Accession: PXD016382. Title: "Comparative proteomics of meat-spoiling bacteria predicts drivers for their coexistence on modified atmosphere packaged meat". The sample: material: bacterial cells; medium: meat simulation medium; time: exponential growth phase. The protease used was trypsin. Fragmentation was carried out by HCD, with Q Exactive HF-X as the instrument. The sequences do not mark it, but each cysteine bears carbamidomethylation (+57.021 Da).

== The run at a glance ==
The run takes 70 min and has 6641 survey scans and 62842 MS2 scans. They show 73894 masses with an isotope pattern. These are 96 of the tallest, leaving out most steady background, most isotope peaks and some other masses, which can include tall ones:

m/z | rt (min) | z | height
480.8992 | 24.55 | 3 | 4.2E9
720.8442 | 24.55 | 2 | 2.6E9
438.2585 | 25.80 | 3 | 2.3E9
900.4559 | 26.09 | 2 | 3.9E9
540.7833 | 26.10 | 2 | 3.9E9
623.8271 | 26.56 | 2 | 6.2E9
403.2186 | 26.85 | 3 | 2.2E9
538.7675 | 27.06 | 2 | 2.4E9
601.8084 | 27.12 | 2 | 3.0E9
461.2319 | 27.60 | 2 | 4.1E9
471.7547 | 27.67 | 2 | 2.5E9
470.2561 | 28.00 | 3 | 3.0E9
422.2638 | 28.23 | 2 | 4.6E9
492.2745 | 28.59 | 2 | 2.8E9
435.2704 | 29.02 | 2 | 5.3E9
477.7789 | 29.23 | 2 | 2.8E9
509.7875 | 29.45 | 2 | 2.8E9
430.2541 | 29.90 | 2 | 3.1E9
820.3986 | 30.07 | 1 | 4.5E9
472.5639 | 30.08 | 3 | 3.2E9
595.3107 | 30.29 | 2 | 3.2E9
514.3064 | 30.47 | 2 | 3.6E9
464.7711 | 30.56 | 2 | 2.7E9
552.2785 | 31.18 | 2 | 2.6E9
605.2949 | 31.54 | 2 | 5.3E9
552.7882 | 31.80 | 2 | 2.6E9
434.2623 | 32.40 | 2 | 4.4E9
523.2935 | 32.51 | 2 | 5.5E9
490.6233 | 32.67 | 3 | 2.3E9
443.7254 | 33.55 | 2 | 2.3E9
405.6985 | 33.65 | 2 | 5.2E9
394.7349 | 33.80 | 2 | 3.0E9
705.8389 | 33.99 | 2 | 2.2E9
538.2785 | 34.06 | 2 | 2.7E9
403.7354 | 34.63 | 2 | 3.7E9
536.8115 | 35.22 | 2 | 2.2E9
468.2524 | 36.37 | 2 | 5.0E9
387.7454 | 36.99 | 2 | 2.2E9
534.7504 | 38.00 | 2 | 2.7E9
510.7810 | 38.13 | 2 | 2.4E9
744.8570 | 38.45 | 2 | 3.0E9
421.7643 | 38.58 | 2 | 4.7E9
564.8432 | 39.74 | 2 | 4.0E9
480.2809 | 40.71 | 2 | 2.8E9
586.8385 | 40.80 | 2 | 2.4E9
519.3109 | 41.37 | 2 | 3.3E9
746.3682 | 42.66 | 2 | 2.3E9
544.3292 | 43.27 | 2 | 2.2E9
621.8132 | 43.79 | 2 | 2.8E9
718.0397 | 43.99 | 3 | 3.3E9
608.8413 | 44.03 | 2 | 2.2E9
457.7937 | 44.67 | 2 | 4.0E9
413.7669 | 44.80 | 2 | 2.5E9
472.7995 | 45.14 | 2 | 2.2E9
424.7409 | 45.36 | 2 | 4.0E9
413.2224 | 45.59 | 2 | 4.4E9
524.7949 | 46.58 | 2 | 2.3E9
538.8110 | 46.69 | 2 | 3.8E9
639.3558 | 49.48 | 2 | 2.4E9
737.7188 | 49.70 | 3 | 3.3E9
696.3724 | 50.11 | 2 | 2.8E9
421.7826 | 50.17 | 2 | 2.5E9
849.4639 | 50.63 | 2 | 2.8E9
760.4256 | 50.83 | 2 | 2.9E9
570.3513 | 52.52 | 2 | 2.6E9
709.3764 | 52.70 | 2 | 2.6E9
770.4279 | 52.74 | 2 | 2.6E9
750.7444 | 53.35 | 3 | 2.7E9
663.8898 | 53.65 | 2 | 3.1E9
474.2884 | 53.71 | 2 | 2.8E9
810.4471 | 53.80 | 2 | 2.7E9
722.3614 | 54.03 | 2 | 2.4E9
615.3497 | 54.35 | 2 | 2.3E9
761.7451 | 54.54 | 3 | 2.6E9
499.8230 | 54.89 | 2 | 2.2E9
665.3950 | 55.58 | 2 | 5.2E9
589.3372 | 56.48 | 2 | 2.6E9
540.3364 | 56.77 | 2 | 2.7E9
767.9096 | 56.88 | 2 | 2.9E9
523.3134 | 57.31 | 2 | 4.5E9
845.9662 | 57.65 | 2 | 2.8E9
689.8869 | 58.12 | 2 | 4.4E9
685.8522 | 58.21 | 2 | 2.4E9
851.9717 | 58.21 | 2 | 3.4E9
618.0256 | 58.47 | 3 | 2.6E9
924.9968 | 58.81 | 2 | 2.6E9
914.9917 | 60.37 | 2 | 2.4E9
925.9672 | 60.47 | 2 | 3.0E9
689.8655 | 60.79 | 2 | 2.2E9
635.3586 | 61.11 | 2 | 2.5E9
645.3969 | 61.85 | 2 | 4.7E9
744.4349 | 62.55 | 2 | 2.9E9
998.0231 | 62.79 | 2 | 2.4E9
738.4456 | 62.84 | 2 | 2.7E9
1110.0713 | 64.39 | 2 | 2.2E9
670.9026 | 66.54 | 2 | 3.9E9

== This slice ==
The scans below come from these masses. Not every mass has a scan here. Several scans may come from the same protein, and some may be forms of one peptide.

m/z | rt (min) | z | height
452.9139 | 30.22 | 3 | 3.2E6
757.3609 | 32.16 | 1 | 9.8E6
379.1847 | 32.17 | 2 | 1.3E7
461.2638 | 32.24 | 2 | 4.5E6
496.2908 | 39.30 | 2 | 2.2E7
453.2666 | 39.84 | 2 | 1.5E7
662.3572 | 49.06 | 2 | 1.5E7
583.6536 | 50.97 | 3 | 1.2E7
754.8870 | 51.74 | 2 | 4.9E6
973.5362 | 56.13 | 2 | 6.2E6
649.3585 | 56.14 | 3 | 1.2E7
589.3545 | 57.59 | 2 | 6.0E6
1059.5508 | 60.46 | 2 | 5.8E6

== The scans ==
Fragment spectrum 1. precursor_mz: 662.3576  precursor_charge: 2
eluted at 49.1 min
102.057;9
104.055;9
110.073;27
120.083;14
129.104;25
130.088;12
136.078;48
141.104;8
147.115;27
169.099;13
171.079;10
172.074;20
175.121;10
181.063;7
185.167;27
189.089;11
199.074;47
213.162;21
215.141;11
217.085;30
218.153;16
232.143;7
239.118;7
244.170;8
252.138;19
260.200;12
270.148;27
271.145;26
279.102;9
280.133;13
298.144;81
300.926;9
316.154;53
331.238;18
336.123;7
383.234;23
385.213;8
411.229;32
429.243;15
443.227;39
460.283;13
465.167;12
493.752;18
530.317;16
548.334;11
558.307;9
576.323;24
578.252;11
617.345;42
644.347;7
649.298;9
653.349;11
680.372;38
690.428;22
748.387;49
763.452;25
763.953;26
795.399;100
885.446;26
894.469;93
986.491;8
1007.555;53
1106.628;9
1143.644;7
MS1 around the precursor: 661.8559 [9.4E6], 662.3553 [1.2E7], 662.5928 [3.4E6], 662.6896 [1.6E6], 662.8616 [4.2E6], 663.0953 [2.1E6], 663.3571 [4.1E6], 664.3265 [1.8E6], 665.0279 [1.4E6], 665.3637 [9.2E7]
Match: [-17.0265]-QLLTHMSGIQGR (prob. 99%)
From: Serine hydrolase (RAK27_01975, A0AAW9JZ55)
Fragment matches:
y_1 175.12
y_2 232.14
y_5 530.32
y_6 617.35
y_7 748.39
y_8 885.45
y_8(2+) 443.23
y_9 986.49
y_9(2+) 493.75
b_5 576.32
b_5-H2O 558.31
precursor-H2O(2+) 653.35
immonium M 104.06
immonium H 110.07

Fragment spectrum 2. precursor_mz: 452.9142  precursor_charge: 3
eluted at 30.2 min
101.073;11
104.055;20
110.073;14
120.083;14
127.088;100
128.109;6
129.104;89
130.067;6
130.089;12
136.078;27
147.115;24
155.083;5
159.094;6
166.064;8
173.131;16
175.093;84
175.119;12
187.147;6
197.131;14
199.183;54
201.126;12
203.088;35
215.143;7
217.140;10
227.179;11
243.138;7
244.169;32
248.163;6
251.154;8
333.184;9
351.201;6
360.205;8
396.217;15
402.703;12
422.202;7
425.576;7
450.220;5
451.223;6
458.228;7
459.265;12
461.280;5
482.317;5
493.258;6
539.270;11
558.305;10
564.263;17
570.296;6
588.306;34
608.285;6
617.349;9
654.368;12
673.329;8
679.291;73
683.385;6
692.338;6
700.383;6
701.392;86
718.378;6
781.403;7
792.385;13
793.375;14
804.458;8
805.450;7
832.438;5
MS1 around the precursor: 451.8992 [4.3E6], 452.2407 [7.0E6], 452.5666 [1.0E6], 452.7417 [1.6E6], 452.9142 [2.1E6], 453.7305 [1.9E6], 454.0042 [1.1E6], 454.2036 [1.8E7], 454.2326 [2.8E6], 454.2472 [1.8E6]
Match: QLLTHM[+15.9949]SGIQGR (prob. 45%)
From: Serine hydrolase (RAK27_01975, A0AAW9JZ55), if the peptide is right
Fragment matches:
y_1 175.12
y_3 360.21
y_6 617.35
y_8(2+) 451.22
a_1 101.07
immonium M 104.06
immonium H 110.07

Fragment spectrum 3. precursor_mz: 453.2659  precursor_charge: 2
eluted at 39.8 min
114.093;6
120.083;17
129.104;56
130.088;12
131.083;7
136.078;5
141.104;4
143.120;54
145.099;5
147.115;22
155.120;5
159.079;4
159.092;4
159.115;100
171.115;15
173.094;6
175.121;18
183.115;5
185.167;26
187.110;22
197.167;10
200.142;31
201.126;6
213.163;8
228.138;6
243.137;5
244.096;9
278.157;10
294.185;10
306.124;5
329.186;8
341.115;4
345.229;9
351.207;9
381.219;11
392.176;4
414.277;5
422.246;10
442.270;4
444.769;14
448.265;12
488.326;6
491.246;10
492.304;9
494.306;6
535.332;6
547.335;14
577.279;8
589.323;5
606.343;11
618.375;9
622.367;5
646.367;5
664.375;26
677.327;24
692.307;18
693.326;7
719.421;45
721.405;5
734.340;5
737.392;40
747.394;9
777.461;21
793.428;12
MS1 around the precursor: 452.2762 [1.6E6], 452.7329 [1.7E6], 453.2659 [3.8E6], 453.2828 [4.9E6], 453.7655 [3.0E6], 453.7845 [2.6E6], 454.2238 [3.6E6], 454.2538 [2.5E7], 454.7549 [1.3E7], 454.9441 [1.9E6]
Match: SVTAVGIMK (prob. 99%)
From: Serine hydrolase (RAK27_01975, A0AAW9JZ55)
Fragment matches:
y_1 147.12
y_2 278.16
y_4 448.27
y_5 547.34
y_6 618.38
y_7 719.42
b_2 187.11
y_1-H2O 129.10
y_1-NH3 130.09
y_7-H2O(2+) 351.21
a_2 159.12
int. AVG 228.14
int. TAVG 329.19
Probably mixed in: KIEIAGFK (2+, m/z 453.28): y_2 294.19, y_4 422.25, y_5 535.33, y_6 664.38, y_7 777.46

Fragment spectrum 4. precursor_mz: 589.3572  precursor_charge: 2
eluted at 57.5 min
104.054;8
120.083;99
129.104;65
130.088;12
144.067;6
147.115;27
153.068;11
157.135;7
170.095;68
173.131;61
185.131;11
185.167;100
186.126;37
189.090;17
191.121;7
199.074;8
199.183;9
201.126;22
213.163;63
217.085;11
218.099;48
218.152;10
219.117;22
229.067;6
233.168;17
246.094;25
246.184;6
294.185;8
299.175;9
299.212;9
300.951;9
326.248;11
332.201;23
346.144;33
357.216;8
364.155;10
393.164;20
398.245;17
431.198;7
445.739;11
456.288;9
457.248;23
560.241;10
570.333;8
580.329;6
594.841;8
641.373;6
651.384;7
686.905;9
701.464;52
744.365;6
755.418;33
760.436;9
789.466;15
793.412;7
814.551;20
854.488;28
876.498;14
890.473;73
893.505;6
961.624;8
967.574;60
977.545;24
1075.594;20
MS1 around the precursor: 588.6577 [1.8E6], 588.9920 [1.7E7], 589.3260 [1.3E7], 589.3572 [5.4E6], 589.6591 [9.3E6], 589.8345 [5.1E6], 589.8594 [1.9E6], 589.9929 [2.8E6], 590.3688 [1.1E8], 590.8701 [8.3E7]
Match: DTFIGSVLVVK (prob. 90%)
From: Serine hydrolase (RAK27_01975, A0AAW9JZ55)
Fragment matches:
y_1 147.12
y_2 246.18
y_7 701.46
y_8 814.55
y_9 961.62
b_2 217.09
b_3 364.16
y_1-H2O 129.10
y_1-NH3 130.09
b_2-H2O 199.07
b_3-H2O 346.14
a_2 189.09
int. IGSV 357.22
immonium F 120.08

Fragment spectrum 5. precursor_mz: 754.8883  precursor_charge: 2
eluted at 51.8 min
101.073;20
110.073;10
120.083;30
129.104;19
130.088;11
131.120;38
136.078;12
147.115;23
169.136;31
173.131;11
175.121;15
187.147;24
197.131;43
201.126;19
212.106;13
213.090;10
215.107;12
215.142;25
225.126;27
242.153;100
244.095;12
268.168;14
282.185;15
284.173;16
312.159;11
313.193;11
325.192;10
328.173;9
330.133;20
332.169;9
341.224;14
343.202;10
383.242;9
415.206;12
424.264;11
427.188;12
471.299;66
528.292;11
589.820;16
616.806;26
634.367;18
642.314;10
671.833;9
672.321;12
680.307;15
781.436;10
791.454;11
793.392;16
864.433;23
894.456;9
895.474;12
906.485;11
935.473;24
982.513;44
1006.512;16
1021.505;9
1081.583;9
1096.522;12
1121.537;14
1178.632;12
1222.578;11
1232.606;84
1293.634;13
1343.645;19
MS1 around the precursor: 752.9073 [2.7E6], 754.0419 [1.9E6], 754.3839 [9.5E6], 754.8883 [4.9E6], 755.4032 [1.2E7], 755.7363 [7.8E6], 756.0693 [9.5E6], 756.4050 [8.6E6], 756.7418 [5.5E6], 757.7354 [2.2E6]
Match: VDDPVSNFYPNLK selected as M+1 (prob. 99%)
From: Serine hydrolase (RAK27_01975, A0AAW9JZ55)
Fragment matches:
y_1 147.12
y_4 471.30
y_5 634.37
y_6 781.44
y_7 895.47
y_8 982.51
y_9 1081.58
y_10 1178.63
y_10(2+) 589.82
b_2 215.11
b_3 330.13
b_4 427.19
y_1-H2O 129.10
y_1-NH3 130.09
b_12-H2O 1343.65
int. DPV 312.16
int. PNL 325.19
immonium F 120.08
immonium Y 136.08

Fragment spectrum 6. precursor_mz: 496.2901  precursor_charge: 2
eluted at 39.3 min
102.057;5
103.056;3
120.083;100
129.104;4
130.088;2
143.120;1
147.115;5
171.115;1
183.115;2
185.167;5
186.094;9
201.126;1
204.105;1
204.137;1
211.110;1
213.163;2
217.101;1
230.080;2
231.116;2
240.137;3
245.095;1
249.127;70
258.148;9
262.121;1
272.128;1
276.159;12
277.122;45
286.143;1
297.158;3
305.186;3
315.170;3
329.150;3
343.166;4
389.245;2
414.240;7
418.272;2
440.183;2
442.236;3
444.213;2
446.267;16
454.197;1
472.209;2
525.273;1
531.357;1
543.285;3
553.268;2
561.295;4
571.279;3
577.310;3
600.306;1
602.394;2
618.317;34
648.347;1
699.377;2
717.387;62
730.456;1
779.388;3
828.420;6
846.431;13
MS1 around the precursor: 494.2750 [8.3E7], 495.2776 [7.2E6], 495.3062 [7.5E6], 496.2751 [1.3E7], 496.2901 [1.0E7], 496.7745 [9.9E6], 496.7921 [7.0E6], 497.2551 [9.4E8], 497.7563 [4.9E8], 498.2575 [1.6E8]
Match: FNQALITGK (prob. 99%)
From: Serine hydrolase (RAK27_01975, A0AAW9JZ55)
Fragment matches:
y_1 147.12
y_2 204.14
y_3 305.19
y_4 418.27
y_5 531.36
y_6 602.39
y_7 730.46
b_2 262.12
y_1-H2O 129.10
y_1-NH3 130.09
y_4-NH3(2+) 201.13
y_8-NH3(2+) 414.24
b_2-NH3 245.10
immonium F 120.08
Probably mixed in: FEVGDGIEK (2+, m/z 497.25): y_2 276.16, b_2 277.12, y_3 389.25, y_4 446.27, y_5 561.30, y_6 618.32, y_7 717.39, y_8 846.43

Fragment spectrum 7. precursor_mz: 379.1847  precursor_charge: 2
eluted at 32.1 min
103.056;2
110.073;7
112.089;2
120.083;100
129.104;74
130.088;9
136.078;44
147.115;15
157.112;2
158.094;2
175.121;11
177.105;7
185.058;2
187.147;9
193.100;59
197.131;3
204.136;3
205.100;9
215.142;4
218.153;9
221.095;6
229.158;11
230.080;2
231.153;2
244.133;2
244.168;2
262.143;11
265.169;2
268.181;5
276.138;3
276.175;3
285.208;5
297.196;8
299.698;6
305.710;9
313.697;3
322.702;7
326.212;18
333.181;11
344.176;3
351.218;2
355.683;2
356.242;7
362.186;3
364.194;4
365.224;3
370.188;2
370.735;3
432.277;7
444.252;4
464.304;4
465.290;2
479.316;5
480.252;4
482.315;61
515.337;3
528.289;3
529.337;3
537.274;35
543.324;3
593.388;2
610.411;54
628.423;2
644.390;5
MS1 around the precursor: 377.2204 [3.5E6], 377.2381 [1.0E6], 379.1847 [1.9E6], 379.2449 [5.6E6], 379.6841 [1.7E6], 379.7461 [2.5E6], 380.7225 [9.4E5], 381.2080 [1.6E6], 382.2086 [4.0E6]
Match: GYGFADK (prob. 99%)
From: Serine hydrolase (RAK27_01975, A0AAW9JZ55)
Fragment matches:
y_1 147.12
y_2 262.14
y_3 333.18
y_4 480.25
y_5 537.27
b_2 221.10
y_1-H2O 129.10
y_1-NH3 130.09
y_2-H2O 244.13
a_2 193.10
int. GF-CO 177.11
int. GF 205.10
int. GFA 276.14
immonium F 120.08
immonium Y 136.08

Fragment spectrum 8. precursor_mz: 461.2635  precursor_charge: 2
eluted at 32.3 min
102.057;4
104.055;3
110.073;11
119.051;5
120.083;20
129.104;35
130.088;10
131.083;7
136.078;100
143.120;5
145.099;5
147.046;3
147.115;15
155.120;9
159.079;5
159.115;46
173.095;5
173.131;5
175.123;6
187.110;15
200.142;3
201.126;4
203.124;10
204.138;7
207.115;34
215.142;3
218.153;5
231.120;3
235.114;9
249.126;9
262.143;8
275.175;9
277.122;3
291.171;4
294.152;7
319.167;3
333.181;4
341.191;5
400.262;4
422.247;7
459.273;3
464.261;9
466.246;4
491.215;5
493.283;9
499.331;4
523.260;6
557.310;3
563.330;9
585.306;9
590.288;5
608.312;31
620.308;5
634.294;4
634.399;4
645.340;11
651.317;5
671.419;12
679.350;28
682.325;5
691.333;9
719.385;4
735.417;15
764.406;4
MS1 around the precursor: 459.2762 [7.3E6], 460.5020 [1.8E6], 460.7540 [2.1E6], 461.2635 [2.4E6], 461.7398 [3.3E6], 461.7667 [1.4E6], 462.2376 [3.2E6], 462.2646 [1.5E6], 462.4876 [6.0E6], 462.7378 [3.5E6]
Against scan 3, the neutral mass is about 16.00 Da heavier. The peaks in common include that scan's b_2 and y_1. Shifted by that mass: that scan's y_2 to 294.15, y_4 to 464.26, y_5 to 563.33, y_7 to 735.42.
Match: SVTAVGIM[+15.9949]K (prob. 99%)
From: Serine hydrolase (RAK27_01975, A0AAW9JZ55)
Fragment matches:
y_1 147.12
y_2 294.15
y_4 464.26
y_5 563.33
y_7 735.42
b_2 187.11
y_1-H2O 129.10
y_1-NH3 130.09
y_2-NH3 277.12
y_4-CH4SO 400.26
y_5-CH4SO 499.33
y_7-CH4SO 671.42
b_4-H2O 341.19
a_2 159.12
immonium M 104.06

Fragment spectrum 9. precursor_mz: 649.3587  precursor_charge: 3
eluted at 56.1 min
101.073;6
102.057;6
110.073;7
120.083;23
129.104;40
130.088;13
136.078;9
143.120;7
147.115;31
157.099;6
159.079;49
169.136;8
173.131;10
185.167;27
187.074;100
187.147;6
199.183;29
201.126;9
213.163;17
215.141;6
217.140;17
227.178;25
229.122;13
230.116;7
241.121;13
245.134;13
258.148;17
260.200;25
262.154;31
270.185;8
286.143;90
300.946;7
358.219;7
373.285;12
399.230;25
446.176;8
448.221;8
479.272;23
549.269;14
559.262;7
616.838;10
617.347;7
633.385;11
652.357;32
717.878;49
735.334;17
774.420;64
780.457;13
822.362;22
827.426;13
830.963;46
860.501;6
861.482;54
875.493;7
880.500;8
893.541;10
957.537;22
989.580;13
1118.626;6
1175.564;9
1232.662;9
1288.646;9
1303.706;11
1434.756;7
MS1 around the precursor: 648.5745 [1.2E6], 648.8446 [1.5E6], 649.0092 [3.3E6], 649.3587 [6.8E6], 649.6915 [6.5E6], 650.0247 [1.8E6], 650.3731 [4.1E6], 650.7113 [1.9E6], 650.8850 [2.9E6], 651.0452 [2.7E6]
Match: DAVIIMANEKPEFDILK (prob. 99%)
From: Serine hydrolase (RAK27_01975, A0AAW9JZ55)
Fragment matches:
y_1 147.12
y_2 260.20
y_3 373.29
y_3(2+) 187.15
y_7 861.48
y_8 989.58
y_9 1118.63
y_10 1232.66
y_10(2+) 616.84
y_11 1303.71
y_11(2+) 652.36
y_12 1434.76
y_12(2+) 717.88
y_13(2+) 774.42
y_14(2+) 830.96
y_15(2+) 880.50
b_2 187.07
b_3 286.14
b_4 399.23
y_1-H2O 129.10
y_1-NH3 130.09
a_2 159.08
a_3 258.15
int. VI-CO 185.17
int. II-CO 199.18
int. DI-CO 201.13
int. VI 213.16
int. IM-CO 217.14
int. II 227.18
int. DI 229.12
int. IM 245.13
int. IIM 358.22
int. MANE 446.18
immonium E 102.06
immonium F 120.08
Probably mixed in: KPFFIFLTQSGETADSR (3+, m/z 648.68): y_2 262.15, y_4 448.22, y_5 549.27, b_5 633.39, y_7 735.33, b_6 780.46, b_7 893.54

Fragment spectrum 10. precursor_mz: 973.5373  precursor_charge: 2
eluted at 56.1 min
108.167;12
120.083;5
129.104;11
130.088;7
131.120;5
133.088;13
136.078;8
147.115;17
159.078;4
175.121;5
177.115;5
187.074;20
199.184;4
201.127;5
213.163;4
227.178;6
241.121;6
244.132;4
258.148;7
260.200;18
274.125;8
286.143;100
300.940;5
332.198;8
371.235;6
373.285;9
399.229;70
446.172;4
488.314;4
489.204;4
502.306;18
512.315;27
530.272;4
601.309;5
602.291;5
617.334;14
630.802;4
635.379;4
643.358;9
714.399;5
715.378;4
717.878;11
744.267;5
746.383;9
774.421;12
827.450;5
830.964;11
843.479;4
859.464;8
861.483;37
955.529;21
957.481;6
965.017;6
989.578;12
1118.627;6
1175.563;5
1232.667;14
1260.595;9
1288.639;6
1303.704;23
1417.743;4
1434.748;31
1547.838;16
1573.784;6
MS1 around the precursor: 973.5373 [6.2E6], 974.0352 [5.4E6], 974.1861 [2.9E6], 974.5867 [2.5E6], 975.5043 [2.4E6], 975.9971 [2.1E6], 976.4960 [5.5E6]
Same neutral mass as scan 9, in a different charge state and at about the same time. Shared peaks include that scan's y_8, y_9, y_10, y_11, y_12, y_12(2+), y_13(2+) and y_14(2+).
Match: DAVIIMANEKPEFDILK (prob. 99%)
From: Serine hydrolase (RAK27_01975, A0AAW9JZ55)
Fragment matches:
y_1 147.12
y_2 260.20
y_3 373.29
y_4 488.31
y_5 635.38
y_7 861.48
y_8 989.58
y_9 1118.63
y_10 1232.67
y_11 1303.70
y_12 1434.75
y_12(2+) 717.88
y_13 1547.84
y_13(2+) 774.42
y_14(2+) 830.96
b_2 187.07
b_3 286.14
b_4 399.23
b_5 512.32
b_6 643.36
b_7 714.40
b_9 957.48
b_14 1573.78
y_1-H2O 129.10
y_1-NH3 130.09
y_7-H2O 843.48
a_2 159.08
a_3 258.15
a_4 371.24
precursor-NH3(2+) 965.02
int. II-CO 199.18
int. VI 213.16
int. II 227.18
int. PEFD 489.20
int. PEFDI 602.29
int. PEFDIL 715.38
immonium F 120.08

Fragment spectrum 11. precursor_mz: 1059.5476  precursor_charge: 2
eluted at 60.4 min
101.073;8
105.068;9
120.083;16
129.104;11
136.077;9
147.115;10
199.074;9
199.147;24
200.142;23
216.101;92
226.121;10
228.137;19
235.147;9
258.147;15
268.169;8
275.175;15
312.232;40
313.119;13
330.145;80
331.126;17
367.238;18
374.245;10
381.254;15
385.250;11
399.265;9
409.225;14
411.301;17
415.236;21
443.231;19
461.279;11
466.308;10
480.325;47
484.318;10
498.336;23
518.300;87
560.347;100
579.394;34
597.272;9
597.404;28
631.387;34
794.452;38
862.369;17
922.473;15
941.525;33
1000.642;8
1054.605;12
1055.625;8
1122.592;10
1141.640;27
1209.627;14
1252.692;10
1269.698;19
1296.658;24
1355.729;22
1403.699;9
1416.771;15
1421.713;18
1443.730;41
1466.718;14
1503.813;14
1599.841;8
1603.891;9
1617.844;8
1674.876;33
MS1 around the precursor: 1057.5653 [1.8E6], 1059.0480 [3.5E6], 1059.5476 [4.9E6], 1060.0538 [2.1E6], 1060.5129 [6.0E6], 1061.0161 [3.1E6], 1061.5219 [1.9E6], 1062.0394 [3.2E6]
Match: SQNIGNSFQSLFYIGSVQK selected as M+1 (prob. 99%)
From: Serine hydrolase (RAK27_01975, A0AAW9JZ55)
Fragment matches:
y_1 147.12
y_2 275.18
y_3 374.25
y_4 461.28
y_5 518.30
y_6 631.39
y_7 794.45
y_8 941.53
y_9 1054.61
y_10 1141.64
y_11 1269.70
y_12 1416.77
y_13 1503.81
y_14 1617.84
y_15 1674.88
b_2 216.10
b_3 330.15
b_4 443.23
y_1-H2O 129.10
y_2-NH3 258.15
y_14-H2O 1599.84
b_2-NH3 199.07
b_3-NH3 313.12
b_6-NH3 597.27
a_4 415.24
int. NI-CO 200.14
int. NI 228.14
immonium Q 101.07
immonium F 120.08
immonium Y 136.08

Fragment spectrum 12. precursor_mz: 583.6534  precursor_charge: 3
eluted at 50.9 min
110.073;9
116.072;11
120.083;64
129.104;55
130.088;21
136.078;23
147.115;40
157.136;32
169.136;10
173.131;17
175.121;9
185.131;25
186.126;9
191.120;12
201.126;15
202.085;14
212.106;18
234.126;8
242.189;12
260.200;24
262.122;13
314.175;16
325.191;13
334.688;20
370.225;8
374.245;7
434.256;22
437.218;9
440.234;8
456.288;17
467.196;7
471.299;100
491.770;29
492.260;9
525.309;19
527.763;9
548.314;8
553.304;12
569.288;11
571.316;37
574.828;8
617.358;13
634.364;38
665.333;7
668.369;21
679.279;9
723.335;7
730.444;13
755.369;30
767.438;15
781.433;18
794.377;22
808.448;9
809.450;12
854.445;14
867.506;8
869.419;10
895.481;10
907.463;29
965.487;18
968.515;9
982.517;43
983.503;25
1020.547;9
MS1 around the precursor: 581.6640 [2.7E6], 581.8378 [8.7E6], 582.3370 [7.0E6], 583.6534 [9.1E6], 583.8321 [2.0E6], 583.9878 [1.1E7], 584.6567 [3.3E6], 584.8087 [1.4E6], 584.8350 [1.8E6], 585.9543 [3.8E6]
Match: LKVDDPVSNFYPNLK (prob. 99%)
From: Serine hydrolase (RAK27_01975, A0AAW9JZ55)
Fragment matches:
y_1 147.12
y_2 260.20
y_3 374.25
y_4 471.30
y_5 634.36
y_6 781.43
y_7 895.48
y_8 982.52
b_2 242.19
b_4 456.29
b_5 571.32
b_6 668.37
b_6(2+) 334.69
b_7 767.44
b_9 968.52
y_1-H2O 129.10
y_1-NH3 130.09
y_8-NH3 965.49
b_5-H2O 553.30
int. SN 202.09
int. PN 212.11
int. NF-CO 234.13
int. NF 262.12
int. PNL 325.19
immonium F 120.08
immonium Y 136.08

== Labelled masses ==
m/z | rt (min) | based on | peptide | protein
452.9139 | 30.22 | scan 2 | QLLTHM[+15.9949]SGIQGR (only a guess) | Serine hydrolase (A0AAW9JZ55), if the peptide is right
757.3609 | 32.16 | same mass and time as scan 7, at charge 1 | GYGFADK | Serine hydrolase (A0AAW9JZ55)
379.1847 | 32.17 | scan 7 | GYGFADK | Serine hydrolase (A0AAW9JZ55)
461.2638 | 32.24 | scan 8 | SVTAVGIM[+15.9949]K | Serine hydrolase (A0AAW9JZ55)
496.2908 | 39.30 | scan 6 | FNQALITGK | Serine hydrolase (A0AAW9JZ55)
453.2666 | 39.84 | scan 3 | SVTAVGIMK | Serine hydrolase (A0AAW9JZ55)
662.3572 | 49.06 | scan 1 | [-17.0265]-QLLTHMSGIQGR | Serine hydrolase (A0AAW9JZ55)
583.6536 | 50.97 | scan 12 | LKVDDPVSNFYPNLK | Serine hydrolase (A0AAW9JZ55)
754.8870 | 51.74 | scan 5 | VDDPVSNFYPNLK selected as M+1 | Serine hydrolase (A0AAW9JZ55)
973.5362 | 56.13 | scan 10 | DAVIIMANEKPEFDILK | Serine hydrolase (A0AAW9JZ55)
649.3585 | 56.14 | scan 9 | DAVIIMANEKPEFDILK | Serine hydrolase (A0AAW9JZ55)
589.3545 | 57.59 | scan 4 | DTFIGSVLVVK | Serine hydrolase (A0AAW9JZ55)
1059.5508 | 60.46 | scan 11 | SQNIGNSFQSLFYIGSVQK selected as M+1 | Serine hydrolase (A0AAW9JZ55)

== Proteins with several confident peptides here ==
- Scans 1, 3, 4, 5, 6, 7, 8, 9, 10, 11 and 12: 9 peptides of Serine hydrolase (RAK27_01975, A0AAW9JZ55). These scans cover residues 107-117, 126-160, 167-181, 190-201, 321-329 and 381-397 of its 412 residues. Scan 2 may belong here too.